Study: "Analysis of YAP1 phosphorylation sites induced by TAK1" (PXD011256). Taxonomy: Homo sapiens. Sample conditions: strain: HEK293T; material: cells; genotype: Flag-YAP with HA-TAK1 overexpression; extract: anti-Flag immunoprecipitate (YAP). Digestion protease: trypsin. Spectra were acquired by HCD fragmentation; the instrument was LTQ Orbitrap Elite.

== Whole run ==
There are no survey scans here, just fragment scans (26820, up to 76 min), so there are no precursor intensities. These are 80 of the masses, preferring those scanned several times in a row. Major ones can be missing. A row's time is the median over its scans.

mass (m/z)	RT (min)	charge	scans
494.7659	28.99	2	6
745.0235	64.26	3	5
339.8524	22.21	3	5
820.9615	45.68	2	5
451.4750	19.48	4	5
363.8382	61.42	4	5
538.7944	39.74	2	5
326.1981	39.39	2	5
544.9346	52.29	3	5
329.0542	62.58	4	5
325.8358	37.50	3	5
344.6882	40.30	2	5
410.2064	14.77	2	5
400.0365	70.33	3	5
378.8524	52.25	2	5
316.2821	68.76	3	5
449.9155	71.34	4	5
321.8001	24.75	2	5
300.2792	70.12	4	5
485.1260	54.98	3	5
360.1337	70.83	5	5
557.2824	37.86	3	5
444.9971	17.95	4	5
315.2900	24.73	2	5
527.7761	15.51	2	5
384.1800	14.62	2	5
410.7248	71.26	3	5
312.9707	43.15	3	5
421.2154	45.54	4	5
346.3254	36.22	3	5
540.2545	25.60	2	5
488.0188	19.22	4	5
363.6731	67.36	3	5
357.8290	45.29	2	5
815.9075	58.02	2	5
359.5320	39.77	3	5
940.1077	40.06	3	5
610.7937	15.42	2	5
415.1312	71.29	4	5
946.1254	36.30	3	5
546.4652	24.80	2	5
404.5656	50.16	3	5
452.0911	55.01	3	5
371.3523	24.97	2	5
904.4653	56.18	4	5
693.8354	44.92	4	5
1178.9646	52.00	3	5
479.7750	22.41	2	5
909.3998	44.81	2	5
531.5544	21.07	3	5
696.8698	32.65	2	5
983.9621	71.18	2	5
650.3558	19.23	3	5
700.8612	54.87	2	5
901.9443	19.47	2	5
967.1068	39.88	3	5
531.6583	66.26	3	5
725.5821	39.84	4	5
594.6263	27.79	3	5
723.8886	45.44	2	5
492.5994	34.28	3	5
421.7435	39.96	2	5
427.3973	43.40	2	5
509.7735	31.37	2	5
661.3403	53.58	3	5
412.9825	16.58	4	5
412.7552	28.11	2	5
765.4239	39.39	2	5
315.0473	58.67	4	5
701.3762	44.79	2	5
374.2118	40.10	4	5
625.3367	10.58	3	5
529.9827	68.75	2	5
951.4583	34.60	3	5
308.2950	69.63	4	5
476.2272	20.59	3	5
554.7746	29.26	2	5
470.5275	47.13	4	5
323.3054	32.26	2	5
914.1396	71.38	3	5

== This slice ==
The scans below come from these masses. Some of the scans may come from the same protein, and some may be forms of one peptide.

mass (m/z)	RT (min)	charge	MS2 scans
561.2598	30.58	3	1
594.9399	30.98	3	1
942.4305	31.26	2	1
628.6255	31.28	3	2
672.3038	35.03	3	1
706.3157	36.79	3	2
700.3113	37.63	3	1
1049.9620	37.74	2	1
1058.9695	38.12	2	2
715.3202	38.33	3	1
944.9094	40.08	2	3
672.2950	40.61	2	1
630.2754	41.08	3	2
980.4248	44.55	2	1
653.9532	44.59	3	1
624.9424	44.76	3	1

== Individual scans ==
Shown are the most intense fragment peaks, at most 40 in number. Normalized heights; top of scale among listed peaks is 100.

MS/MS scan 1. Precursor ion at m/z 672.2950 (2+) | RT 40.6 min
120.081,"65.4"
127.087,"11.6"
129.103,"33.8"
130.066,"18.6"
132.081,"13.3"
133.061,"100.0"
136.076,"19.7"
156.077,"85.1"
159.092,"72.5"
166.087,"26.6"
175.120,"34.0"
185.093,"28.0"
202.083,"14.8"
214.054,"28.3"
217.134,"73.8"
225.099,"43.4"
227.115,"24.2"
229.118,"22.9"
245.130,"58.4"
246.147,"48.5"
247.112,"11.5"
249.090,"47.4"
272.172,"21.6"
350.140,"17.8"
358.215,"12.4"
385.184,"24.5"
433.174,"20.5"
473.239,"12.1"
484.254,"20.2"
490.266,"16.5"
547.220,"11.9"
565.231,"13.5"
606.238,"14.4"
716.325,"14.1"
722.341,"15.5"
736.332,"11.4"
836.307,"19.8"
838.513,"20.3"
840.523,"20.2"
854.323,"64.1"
Interpreted peaks:
* 133.061 = y1 +N
* 246.147 = y2 +L
* 490.266 = y4 +PF
* 249.090 = b2 +TM[Oxidation]
* 350.140 = b3 +T
* 565.231 = b5 +TN
* 854.323 = b8 +SSD
* 229.118 = y2-NH3
* 473.239 = y4-NH3
* 185.093 = b2-CH4SO
* 433.174 = b4-H2O
* 547.220 = b5-H2O
* 836.307 = b8-H2O
* 358.215 = internal PFL
* 120.081 = F immonium
Top hit: TM[Oxidation]TTNSSDPFLN
Probability: 99%

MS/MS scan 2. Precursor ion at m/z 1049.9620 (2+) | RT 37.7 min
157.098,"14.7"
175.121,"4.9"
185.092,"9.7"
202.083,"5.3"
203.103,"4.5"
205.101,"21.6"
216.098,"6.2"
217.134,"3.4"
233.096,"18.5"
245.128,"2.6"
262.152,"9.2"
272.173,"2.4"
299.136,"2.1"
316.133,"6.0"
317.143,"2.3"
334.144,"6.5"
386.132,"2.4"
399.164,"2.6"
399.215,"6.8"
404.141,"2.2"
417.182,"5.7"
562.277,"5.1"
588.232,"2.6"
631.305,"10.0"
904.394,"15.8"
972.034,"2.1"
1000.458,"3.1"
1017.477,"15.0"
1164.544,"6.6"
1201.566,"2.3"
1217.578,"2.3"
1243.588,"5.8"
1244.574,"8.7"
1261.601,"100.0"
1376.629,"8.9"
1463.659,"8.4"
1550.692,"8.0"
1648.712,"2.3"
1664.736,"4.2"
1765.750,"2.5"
Interpreted peaks:
* 175.121 = y1 +R
* 262.152 = y2 +S
* 399.215 = y3 +H
* 562.277 = y4 +Y
* 904.394 = y8
* 1017.477 = y9 +L
* 1164.544 = y10 +F
* 1261.601 = y11 +P
* 631.305 = y11^2
* 1376.629 = y12 +D
* 1463.659 = y13 +S
* 1550.692 = y14 +S
* 1664.736 = y15 +N
* 233.096 = b2 +TM
* 334.144 = b3 +T
* 245.128 = y2-NH3
* 1000.458 = y9-NH3
* 1243.588 = y11-H2O
* 1244.574 = y11-NH3
* 316.133 = b3-H2O
* 417.182 = b4-H2O
* 205.101 = a2
* 185.092 = internal TT-H2O
* 202.083 = internal NS
* 203.103 = internal TT
* 216.098 = internal TN
* 404.141 = internal NSSD
Top hit: TMTTNSSDPFLN[Ammonia-loss]SGTYHSR
Probability: 70%

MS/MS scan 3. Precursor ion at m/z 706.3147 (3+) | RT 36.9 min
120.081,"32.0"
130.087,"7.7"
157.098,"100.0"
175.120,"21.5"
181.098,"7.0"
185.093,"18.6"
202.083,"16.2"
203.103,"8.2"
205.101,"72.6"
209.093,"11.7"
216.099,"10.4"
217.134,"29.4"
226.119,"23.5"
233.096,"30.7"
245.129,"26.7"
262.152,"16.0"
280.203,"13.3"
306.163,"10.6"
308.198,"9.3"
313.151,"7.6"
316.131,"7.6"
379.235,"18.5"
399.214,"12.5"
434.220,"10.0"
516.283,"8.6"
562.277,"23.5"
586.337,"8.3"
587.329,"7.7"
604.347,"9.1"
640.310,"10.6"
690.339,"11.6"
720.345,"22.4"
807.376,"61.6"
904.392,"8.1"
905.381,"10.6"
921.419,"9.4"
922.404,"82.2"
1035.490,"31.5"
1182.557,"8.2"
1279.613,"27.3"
Interpreted peaks:
* 175.120 = y1 +R
* 262.152 = y2 +S
* 399.214 = y3 +H
* 562.277 = y4 +Y
* 720.345 = y6 +GT
* 807.376 = y7 +S
* 922.404 = y8 +N[Deamidated]
* 1035.490 = y9 +L
* 1182.557 = y10 +F
* 1279.613 = y11 +P
* 640.310 = y11^2
* 233.096 = b2 +TM
* 904.392 = y8-H2O
* 905.381 = y8-NH3
* 316.131 = b3-H2O
* 205.101 = a2
* 185.093 = internal TT-H2O
* 202.083 = internal NS
* 203.103 = internal TT
* 216.099 = internal TN
* 217.134 = internal PF-CO
* 245.129 = internal PF
* 120.081 = F immonium
Top hit: TMTTNSSDPFLN[Deamidated]SGTYHSR
Probability: 99%

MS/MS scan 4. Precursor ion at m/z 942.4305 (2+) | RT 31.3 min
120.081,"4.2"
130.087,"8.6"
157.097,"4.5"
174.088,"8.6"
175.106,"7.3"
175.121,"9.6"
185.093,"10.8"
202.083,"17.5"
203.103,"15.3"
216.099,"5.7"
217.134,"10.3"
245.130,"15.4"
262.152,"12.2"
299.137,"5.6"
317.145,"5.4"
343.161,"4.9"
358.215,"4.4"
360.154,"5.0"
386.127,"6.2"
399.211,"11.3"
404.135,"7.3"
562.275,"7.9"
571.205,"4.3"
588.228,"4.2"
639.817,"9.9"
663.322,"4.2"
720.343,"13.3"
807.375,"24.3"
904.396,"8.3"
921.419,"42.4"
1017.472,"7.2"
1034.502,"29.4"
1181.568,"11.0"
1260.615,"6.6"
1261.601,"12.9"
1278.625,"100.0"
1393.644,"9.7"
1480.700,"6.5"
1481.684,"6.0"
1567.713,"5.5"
Against scan 3, the neutral mass is about 233.08 Da lighter. Recurring here: scan 3's y1, y2, y3, y4, y6 and y7.
Interpreted peaks:
* 175.121 = y1 +R
* 262.152 = y2 +S
* 399.211 = y3 +H
* 562.275 = y4 +Y
* 663.322 = y5 +T
* 720.343 = y6 +G
* 807.375 = y7 +S
* 921.419 = y8 +N
* 1034.502 = y9 +L
* 1181.568 = y10 +F
* 1278.625 = y11 +P
* 639.817 = y11^2
* 1393.644 = y12 +D
* 1567.713 = y14 +SS
* 203.103 = b2 +TT
* 317.145 = b3 +N
* 904.396 = y8-NH3
* 1017.472 = y9-NH3
* 1260.615 = y11-H2O
* 1261.601 = y11-NH3
* 185.093 = b2-H2O
* 299.137 = b3-H2O
* 588.228 = b6-H2O
* 175.106 = a2
* 174.088 = internal NS-CO
* 202.083 = internal NS
* 216.099 = internal TN
* 217.134 = internal PF-CO
* 245.130 = internal PF
* 358.215 = internal PFL
* 360.154 = internal DPF
* 120.081 = F immonium
Top hit: TTNSSDPFLNSGTYHSR
Probability: 99%

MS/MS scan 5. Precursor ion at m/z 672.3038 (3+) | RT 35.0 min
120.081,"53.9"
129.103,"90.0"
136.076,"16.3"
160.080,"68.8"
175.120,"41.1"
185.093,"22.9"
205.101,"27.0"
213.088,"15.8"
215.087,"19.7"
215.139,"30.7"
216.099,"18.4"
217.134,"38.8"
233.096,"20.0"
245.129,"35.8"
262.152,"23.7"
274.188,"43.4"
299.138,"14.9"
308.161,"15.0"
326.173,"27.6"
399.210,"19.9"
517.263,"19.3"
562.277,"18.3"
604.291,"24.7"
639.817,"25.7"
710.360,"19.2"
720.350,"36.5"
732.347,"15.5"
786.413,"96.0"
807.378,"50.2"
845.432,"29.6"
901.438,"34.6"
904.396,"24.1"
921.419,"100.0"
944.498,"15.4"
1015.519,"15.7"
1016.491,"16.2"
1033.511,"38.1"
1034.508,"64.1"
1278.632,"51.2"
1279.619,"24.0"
Against scan 4, the neutral mass is about 131.04 Da heavier. The peaks in common include that scan's y3, y4, y6, y7, y8, y9, y11 and y11^2.
Interpreted peaks:
* 175.120 = y1 +R
* 262.152 = y2 +S
* 399.210 = y3 +H
* 562.277 = y4 +Y
* 720.350 = y6 +GT
* 807.378 = y7 +S
* 921.419 = y8 +N
* 1034.508 = y9 +L
* 1278.632 = y11 +PF
* 639.817 = y11^2
* 233.096 = b2 +MT
* 245.129 = y2-NH3
* 904.396 = y8-NH3
* 1016.491 = y9-H2O
* 215.087 = b2-H2O
* 205.101 = a2
* 185.093 = internal DP-CO
* 213.088 = internal DP
* 216.099 = internal TN
* 120.081 = F immonium
* 136.076 = Y immonium
Top hit: MTTNSSDPFLNSGTYHSR
Probability: 99%

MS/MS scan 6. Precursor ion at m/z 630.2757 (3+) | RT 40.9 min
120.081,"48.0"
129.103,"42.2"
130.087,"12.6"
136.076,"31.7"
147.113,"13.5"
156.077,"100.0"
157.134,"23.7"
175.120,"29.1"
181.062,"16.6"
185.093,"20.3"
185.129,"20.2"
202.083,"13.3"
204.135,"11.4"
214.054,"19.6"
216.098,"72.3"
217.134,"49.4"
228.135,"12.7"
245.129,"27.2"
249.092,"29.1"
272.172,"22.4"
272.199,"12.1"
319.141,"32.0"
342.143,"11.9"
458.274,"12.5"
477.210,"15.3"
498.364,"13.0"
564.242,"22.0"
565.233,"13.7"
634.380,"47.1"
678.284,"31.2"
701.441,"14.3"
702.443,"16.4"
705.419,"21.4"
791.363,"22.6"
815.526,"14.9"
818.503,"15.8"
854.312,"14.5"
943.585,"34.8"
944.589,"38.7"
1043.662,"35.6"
Relative to scan 1, this peptide measures about 545.23 Da heavier. The peaks in common include that scan's b2, b5 and b8. Moved by the same mass: scan 1's y1 to 678.284 (y6 here), y2 to 791.363 (y7 here).
Interpreted peaks:
* 156.077 = y1 +H
* 319.141 = y2 +Y
* 477.210 = y4 +GT
* 564.242 = y5 +S
* 678.284 = y6 +N
* 791.363 = y7 +L
* 249.092 = b2 +TM[Oxidation]
* 565.233 = b5 +TTN
* 854.312 = b8 +SSD
* 185.093 = b2-CH4SO
* 120.081 = F immonium
* 136.076 = Y immonium
Top hit: TM[Oxidation]TTNSSDPFLNSGTYH
Probability: 99%

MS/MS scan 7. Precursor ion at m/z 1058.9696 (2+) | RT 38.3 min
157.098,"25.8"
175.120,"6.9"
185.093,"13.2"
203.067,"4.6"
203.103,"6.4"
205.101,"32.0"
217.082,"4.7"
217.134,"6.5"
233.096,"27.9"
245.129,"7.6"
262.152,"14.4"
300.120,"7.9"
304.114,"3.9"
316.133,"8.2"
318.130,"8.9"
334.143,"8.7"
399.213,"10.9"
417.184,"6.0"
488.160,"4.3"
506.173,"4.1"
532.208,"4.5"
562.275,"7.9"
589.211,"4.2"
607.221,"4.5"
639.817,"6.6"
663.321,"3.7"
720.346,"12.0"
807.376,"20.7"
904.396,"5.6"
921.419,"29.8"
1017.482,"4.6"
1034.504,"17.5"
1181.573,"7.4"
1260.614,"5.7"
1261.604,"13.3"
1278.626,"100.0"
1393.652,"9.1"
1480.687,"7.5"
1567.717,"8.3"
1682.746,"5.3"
The same neutral mass as scan 3, in a different charge state. A modification may sit on another residue here, which would move the fragments between the two sites. The peaks in common include scan 3's b2, y1, y2, y3, y4, y6 and y7.
Interpreted peaks:
* 175.120 = y1 +R
* 262.152 = y2 +S
* 399.213 = y3 +H
* 562.275 = y4 +Y
* 663.321 = y5 +T
* 720.346 = y6 +G
* 807.376 = y7 +S
* 921.419 = y8 +N
* 1034.504 = y9 +L
* 1181.573 = y10 +F
* 1278.626 = y11 +P
* 639.817 = y11^2
* 1393.652 = y12 +D
* 1480.687 = y13 +S
* 1567.717 = y14 +S
* 1682.746 = y15 +N[Deamidated]
* 233.096 = b2 +TM
* 334.143 = b3 +T
* 904.396 = y8-NH3
* 1017.482 = y9-NH3
* 1260.614 = y11-H2O
* 1261.604 = y11-NH3
* 316.133 = b3-H2O
* 417.184 = b4-H2O
* 532.208 = b5-H2O
* 205.101 = a2
* 185.093 = internal TT-H2O
* 203.067 = internal N[Deamidated]S
* 203.103 = internal TT
* 217.082 = internal TN[Deamidated]
* 217.134 = internal PF-CO
* 245.129 = internal PF
* 300.120 = internal SDP
* 304.114 = internal TN[Deamidated]S
* 318.130 = internal TTN[Deamidated]
Top hit: TMTTN[Deamidated]SSDPFLNSGTYHSR
Probability: 99%

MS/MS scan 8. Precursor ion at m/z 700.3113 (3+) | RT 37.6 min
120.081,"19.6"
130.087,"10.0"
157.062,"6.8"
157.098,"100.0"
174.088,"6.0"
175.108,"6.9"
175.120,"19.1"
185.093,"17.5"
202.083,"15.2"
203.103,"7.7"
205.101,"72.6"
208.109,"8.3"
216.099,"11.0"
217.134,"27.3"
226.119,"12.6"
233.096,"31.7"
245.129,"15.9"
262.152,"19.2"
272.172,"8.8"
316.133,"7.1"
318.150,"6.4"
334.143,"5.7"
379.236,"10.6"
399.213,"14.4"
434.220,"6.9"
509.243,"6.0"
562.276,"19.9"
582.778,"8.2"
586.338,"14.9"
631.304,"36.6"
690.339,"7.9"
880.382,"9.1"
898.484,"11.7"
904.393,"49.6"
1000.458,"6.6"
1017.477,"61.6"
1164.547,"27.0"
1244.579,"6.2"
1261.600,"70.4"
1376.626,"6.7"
Against scan 3, the neutral mass is about 18.01 Da lighter. Shared peaks include that scan's b2, y1, y2, y3 and y4. Moved by the same mass, divided by the ion's charge: scan 3's y8 to 904.393, y9 to 1017.477, y10 to 1164.547, y11 to 1261.600, y11^2 to 631.304.
Interpreted peaks:
* 175.120 = y1 +R
* 262.152 = y2 +S
* 399.213 = y3 +H
* 562.276 = y4 +Y
* 904.393 = y8
* 1017.477 = y9 +L
* 509.243 = y9^2
* 1164.547 = y10 +F
* 582.778 = y10^2
* 1261.600 = y11 +P
* 631.304 = y11^2
* 1376.626 = y12 +D
* 233.096 = b2 +TM
* 334.143 = b3 +T
* 1000.458 = y9-NH3
* 1244.579 = y11-NH3
* 316.133 = b3-H2O
* 205.101 = a2
* 174.088 = internal NS-CO
* 175.108 = internal TT-CO
* 185.093 = internal TT-H2O
* 202.083 = internal NS
* 203.103 = internal TT
* 216.099 = internal TN
* 217.134 = internal PF-CO
* 245.129 = internal PF
* 120.081 = F immonium
Top hit: TMTTNSSDPFLN[Ammonia-loss]SGTYHSR
Probability: 70%

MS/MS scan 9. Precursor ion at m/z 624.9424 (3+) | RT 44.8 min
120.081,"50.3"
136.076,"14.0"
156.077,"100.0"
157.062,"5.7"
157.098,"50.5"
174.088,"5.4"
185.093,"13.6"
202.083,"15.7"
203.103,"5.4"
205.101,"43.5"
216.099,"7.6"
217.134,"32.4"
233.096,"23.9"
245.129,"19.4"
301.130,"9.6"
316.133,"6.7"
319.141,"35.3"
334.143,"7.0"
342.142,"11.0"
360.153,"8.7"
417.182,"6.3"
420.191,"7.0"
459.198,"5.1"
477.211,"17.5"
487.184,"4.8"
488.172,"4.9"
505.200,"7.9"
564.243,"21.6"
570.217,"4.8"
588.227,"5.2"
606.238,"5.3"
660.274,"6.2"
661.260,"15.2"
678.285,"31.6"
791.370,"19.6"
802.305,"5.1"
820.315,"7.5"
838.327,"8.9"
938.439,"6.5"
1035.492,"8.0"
Compared with scan 6, the neutral mass is about 16.00 Da lighter. Shared peaks include scan 6's y1, y2, y4, y5, y6 and y7. Shifted by that mass: that scan's b2 to 233.096, b8 to 838.327.
Interpreted peaks:
* 156.077 = y1 +H
* 319.141 = y2 +Y
* 420.191 = y3 +T
* 477.211 = y4 +G
* 564.243 = y5 +S
* 678.285 = y6 +N
* 791.370 = y7 +L
* 938.439 = y8 +F
* 1035.492 = y9 +P
* 233.096 = b2 +TM
* 334.143 = b3 +T
* 838.327 = b8
* 301.130 = y2-H2O
* 459.198 = y4-H2O
* 660.274 = y6-H2O
* 661.260 = y6-NH3
* 316.133 = b3-H2O
* 417.182 = b4-H2O
* 820.315 = b8-H2O
* 205.101 = a2
* 174.088 = internal NS-CO
* 185.093 = internal TT-H2O
* 202.083 = internal NS
* 203.103 = internal TT
* 216.099 = internal TN
* 217.134 = internal PF-CO
* 245.129 = internal PF
* 360.153 = internal DPF
* 120.081 = F immonium
* 136.076 = Y immonium
Top hit: TMTTNSSDPFLNSGTYH
Probability: 99%

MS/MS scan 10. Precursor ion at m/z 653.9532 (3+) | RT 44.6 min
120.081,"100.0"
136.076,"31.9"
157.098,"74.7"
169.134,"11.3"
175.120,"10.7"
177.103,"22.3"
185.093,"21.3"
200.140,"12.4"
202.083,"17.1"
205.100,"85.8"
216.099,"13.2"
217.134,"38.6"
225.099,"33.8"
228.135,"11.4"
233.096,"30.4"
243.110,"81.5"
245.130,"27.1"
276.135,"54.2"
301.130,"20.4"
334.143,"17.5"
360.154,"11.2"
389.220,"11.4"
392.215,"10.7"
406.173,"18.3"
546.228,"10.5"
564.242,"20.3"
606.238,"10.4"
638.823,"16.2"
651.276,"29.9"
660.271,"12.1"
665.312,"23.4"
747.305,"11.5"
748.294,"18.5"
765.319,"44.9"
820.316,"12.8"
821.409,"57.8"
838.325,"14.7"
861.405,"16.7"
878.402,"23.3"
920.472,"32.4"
Compared with scan 9, the neutral mass is about 87.03 Da heavier. The peaks in common include that scan's b2, b3 and b8. Shifted by that mass: scan 9's y1 to 243.110 (y2 here), y2 to 406.173 (y3 here), y4 to 564.242 (y5 here), y5 to 651.276 (y6 here), y6 to 765.319 (y7 here).
Interpreted peaks:
* 243.110 = y2 +HS
* 406.173 = y3 +Y
* 564.242 = y5 +GT
* 651.276 = y6 +S
* 765.319 = y7 +N
* 878.402 = y8 +L
* 233.096 = b2 +TM
* 334.143 = b3 +T
* 838.325 = b8
* 225.099 = y2-H2O
* 546.228 = y5-H2O
* 747.305 = y7-H2O
* 748.294 = y7-NH3
* 820.316 = b8-H2O
* 205.100 = a2
* 200.140 = internal LN-CO
* 202.083 = internal NS
* 216.099 = internal TN
* 217.134 = internal PF-CO
* 228.135 = internal LN
* 245.130 = internal PF
* 301.130 = internal YH
* 360.154 = internal DPF
* 120.081 = F immonium
* 136.076 = Y immonium
Top hit: TMTTNSSDPFLNSGTYHS
Probability: 99%

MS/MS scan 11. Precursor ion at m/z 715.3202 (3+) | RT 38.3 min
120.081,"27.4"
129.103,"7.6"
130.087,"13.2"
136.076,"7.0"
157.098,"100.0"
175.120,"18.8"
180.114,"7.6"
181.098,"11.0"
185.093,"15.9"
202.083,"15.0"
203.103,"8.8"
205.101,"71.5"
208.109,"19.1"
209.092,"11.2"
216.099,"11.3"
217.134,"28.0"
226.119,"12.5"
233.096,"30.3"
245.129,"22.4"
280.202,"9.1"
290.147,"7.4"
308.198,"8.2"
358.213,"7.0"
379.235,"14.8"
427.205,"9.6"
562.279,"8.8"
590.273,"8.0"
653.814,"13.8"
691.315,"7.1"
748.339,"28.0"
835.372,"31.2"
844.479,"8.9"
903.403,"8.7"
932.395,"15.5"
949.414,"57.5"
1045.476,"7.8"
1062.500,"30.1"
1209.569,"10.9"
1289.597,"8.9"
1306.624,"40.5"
Against scan 3, this peptide measures about 27.02 Da heavier. Shared peaks include that scan's b2 and y1. Shifted by that mass, divided by the ion's charge: that scan's y8 to 949.414, y9 to 1062.500, y10 to 1209.569, y11 to 1306.624, y11^2 to 653.814.
Interpreted peaks:
* 175.120 = y1 +R
* 290.147 = y2 +S[Formyl]
* 427.205 = y3 +H
* 590.273 = y4 +Y
* 691.315 = y5 +T
* 748.339 = y6 +G
* 835.372 = y7 +S
* 949.414 = y8 +N
* 1062.500 = y9 +L
* 1209.569 = y10 +F
* 1306.624 = y11 +P
* 653.814 = y11^2
* 233.096 = b2 +TM
* 932.395 = y8-NH3
* 1045.476 = y9-NH3
* 1289.597 = y11-NH3
* 205.101 = a2
* 185.093 = internal TT-H2O
* 202.083 = internal NS
* 203.103 = internal TT
* 216.099 = internal TN
* 217.134 = internal PF-CO
* 245.129 = internal PF
* 358.213 = internal PFL
* 120.081 = F immonium
* 136.076 = Y immonium
Top hit: TMTTNSSDPFLNSGTYHS[Formyl]R
Probability: 90%

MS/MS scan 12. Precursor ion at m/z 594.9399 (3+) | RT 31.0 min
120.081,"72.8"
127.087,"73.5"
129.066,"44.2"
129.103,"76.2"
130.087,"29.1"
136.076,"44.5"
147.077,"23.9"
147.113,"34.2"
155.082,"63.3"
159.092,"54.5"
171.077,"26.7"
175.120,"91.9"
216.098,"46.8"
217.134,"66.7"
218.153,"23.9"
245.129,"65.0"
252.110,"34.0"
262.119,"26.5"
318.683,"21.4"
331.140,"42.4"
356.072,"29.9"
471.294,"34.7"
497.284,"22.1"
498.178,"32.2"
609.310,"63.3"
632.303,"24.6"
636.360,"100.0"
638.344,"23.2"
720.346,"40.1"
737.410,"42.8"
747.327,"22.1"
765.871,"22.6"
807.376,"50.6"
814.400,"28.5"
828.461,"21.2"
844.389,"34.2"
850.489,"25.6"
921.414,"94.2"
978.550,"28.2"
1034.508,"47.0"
Against scan 4, this peptide measures about 101.05 Da lighter. Shared peaks include that scan's y1, y6, y7, y8 and y9. Shifted by that mass: that scan's b3 to 216.098 (b2 here).
Interpreted peaks:
* 175.120 = y1 +R
* 720.346 = y6
* 807.376 = y7 +S
* 921.414 = y8 +N
* 1034.508 = y9 +L
* 216.098 = b2 +TN
* 844.389 = b8-H2O
* 120.081 = F immonium
* 136.076 = Y immonium
Top hit: TNSSDPFLNSGTYHSR
Probability: 90%

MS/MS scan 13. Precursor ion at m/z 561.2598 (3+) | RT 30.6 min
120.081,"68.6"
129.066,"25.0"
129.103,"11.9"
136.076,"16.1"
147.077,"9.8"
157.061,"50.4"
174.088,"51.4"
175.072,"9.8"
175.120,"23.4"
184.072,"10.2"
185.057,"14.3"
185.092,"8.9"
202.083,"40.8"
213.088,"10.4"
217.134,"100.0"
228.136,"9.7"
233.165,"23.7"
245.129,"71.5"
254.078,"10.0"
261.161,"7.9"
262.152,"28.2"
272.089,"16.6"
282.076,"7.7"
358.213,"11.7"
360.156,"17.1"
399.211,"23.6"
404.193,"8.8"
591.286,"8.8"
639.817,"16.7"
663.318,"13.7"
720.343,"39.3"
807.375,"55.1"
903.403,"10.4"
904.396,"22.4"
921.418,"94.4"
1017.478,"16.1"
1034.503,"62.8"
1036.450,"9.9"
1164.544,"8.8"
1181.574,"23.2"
Relative to scan 12, the neutral mass is about 101.04 Da lighter. Shared peaks include scan 12's y1, y6, y7, y8 and y9.
Interpreted peaks:
* 175.120 = y1 +R
* 262.152 = y2 +S
* 399.211 = y3 +H
* 663.318 = y5 +TY
* 720.343 = y6 +G
* 807.375 = y7 +S
* 404.193 = y7^2
* 921.418 = y8 +N
* 1034.503 = y9 +L
* 1181.574 = y10 +F
* 591.286 = y10^2
* 639.817 = y11^2 +P
* 202.083 = b2 +NS
* 903.403 = y8-H2O
* 904.396 = y8-NH3
* 1017.478 = y9-NH3
* 1164.544 = y10-NH3
* 184.072 = b2-H2O
* 185.057 = b2-NH3
* 272.089 = b3-NH3
* 174.088 = a2
* 147.077 = internal SS-CO
* 157.061 = internal SS-H2O
* 175.072 = internal SS
* 185.092 = internal DP-CO
* 213.088 = internal DP
* 217.134 = internal PF-CO
* 228.136 = internal LN
* 233.165 = internal FL-CO
* 245.129 = internal PF
* 261.161 = internal FL
* 358.213 = internal PFL
* 360.156 = internal DPF
* 120.081 = F immonium
* 136.076 = Y immonium
Top hit: NSSDPFLNSGTYHSR
Probability: 99%

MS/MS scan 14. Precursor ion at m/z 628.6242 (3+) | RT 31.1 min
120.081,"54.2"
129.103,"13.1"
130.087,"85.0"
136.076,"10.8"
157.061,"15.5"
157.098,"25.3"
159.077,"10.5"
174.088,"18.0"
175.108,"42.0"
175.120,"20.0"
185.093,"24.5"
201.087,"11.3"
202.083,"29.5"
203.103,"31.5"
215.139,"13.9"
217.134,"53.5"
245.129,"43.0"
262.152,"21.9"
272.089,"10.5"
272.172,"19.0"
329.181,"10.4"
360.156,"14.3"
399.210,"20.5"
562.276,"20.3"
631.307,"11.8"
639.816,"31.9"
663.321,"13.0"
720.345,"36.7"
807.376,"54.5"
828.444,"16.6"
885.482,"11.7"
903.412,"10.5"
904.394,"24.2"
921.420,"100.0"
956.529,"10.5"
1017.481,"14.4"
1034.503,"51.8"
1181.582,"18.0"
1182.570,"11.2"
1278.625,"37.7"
The same neutral mass as scan 4, in a different charge state and at about the same time. Recurring here: scan 4's y5, y6, y7, y8, y9, y10, y11 and y11^2.
Interpreted peaks:
* 175.120 = y1 +R
* 262.152 = y2 +S
* 399.210 = y3 +H
* 562.276 = y4 +Y
* 663.321 = y5 +T
* 720.345 = y6 +G
* 807.376 = y7 +S
* 921.420 = y8 +N
* 1034.503 = y9 +L
* 1181.582 = y10 +F
* 1278.625 = y11 +P
* 639.816 = y11^2
* 203.103 = b2 +TT
* 903.412 = y8-H2O
* 904.394 = y8-NH3
* 1017.481 = y9-NH3
* 631.307 = y11-NH3^2
* 185.093 = b2-H2O
* 175.108 = a2
* 159.077 = internal GT
* 174.088 = internal NS-CO
* 202.083 = internal NS
* 217.134 = internal PF-CO
* 245.129 = internal PF
* 360.156 = internal DPF
* 120.081 = F immonium
* 136.076 = Y immonium
Top hit: TTNSSDPFLNSGTYHSR
Probability: 99%

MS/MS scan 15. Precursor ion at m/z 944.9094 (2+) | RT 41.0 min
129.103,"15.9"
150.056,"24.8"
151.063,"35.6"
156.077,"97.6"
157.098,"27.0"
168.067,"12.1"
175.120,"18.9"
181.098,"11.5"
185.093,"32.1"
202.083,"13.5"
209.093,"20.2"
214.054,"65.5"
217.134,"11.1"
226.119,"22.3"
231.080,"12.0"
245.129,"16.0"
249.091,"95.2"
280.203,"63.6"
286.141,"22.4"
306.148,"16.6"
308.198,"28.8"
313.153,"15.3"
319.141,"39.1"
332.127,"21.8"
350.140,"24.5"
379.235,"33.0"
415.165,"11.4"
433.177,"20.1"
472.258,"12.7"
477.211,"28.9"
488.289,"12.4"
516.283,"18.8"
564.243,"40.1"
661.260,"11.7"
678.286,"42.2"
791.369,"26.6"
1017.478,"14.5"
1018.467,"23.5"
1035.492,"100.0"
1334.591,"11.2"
The same neutral mass as scan 6, in a different charge state and at about the same time. The peaks in common include scan 6's b2, y1, y2, y4, y5, y6 and y7.
Interpreted peaks:
* 156.077 = y1 +H
* 319.141 = y2 +Y
* 477.211 = y4 +GT
* 564.243 = y5 +S
* 678.286 = y6 +N
* 791.369 = y7 +L
* 1035.492 = y9 +PF
* 249.091 = b2 +TM[Oxidation]
* 350.140 = b3 +T
* 661.260 = y6-NH3
* 1017.478 = y9-H2O
* 1018.467 = y9-NH3
* 185.093 = b2-CH4SO
* 231.080 = b2-H2O
* 286.141 = b3-CH4SO
* 332.127 = b3-H2O
* 433.177 = b4-H2O
* 202.083 = internal NS
* 217.134 = internal PF-CO
* 245.129 = internal PF
* 472.258 = internal PFLN
Top hit: TM[Oxidation]TTNSSDPFLNSGTYH
Probability: 99%

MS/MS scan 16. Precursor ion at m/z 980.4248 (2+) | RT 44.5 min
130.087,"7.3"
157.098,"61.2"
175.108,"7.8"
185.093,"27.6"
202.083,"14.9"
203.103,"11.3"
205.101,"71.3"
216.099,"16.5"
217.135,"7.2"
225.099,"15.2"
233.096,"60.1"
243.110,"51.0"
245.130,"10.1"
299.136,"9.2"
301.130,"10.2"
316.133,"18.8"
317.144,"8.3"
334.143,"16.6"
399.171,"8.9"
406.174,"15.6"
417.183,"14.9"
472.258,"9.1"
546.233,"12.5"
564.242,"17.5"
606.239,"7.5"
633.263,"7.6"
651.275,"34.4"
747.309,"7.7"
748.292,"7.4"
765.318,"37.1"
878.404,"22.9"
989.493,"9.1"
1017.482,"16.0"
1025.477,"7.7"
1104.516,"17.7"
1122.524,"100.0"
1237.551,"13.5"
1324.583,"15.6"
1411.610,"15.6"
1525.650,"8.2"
The same neutral mass as scan 10, in a different charge state and at about the same time. The peaks in common include that scan's b2, b3, y2, y3, y5, y6, y7 and y8.
Interpreted peaks:
* 243.110 = y2 +HS
* 406.174 = y3 +Y
* 564.242 = y5 +GT
* 651.275 = y6 +S
* 765.318 = y7 +N
* 878.404 = y8 +L
* 1025.477 = y9 +F
* 1122.524 = y10 +P
* 1237.551 = y11 +D
* 1324.583 = y12 +S
* 1411.610 = y13 +S
* 1525.650 = y14 +N
* 233.096 = b2 +TM
* 334.143 = b3 +T
* 225.099 = y2-H2O
* 546.233 = y5-H2O
* 633.263 = y6-H2O
* 747.309 = y7-H2O
* 748.292 = y7-NH3
* 1104.516 = y10-H2O
* 316.133 = b3-H2O
* 417.183 = b4-H2O
* 205.101 = a2
* 175.108 = internal TT-CO
* 185.093 = internal TT-H2O
* 202.083 = internal NS
* 203.103 = internal TT
* 216.099 = internal TN
* 217.135 = internal PF-CO
* 245.130 = internal PF
* 299.136 = internal TTN-H2O
* 301.130 = internal YH
* 317.144 = internal TTN
* 472.258 = internal PFLN
Top hit: TMTTNSSDPFLNSGTYHS
Probability: 99%

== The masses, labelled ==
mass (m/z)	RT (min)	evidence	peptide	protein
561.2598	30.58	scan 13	NSSDPFLNSGTYHSR	YAP1
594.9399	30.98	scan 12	TNSSDPFLNSGTYHSR	YAP1
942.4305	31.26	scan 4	TTNSSDPFLNSGTYHSR	YAP1
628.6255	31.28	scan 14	TTNSSDPFLNSGTYHSR	YAP1
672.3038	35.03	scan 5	MTTNSSDPFLNSGTYHSR	YAP1
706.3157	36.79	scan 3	TMTTNSSDPFLN[Deamidated]SGTYHSR	YAP1
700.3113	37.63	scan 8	TMTTNSSDPFLN[Ammonia-loss]SGTYHSR (uncertain)	YAP1, if the peptide is right
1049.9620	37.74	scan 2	TMTTNSSDPFLN[Ammonia-loss]SGTYHSR (uncertain)	YAP1, if the peptide is right
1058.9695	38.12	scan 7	TMTTN[Deamidated]SSDPFLNSGTYHSR	YAP1
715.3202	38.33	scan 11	TMTTNSSDPFLNSGTYHS[Formyl]R	YAP1
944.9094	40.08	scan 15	TM[Oxidation]TTNSSDPFLNSGTYH	YAP1
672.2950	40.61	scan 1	TM[Oxidation]TTNSSDPFLN	YAP1
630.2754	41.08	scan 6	TM[Oxidation]TTNSSDPFLNSGTYH	YAP1
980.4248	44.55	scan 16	TMTTNSSDPFLNSGTYHS	YAP1
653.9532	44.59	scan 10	TMTTNSSDPFLNSGTYHS	YAP1
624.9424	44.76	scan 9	TMTTNSSDPFLNSGTYH	YAP1

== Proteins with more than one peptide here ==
- Scans 1, 3, 4, 5, 6, 7, 9, 10, 11, 12, 13, 14, 15 and 16: 8 peptides of Transcriptional coactivator YAP1 (YAP1, P46937). These scans cover residues 376-394 of its 504 residues. Scans 2 and 8 may belong here too.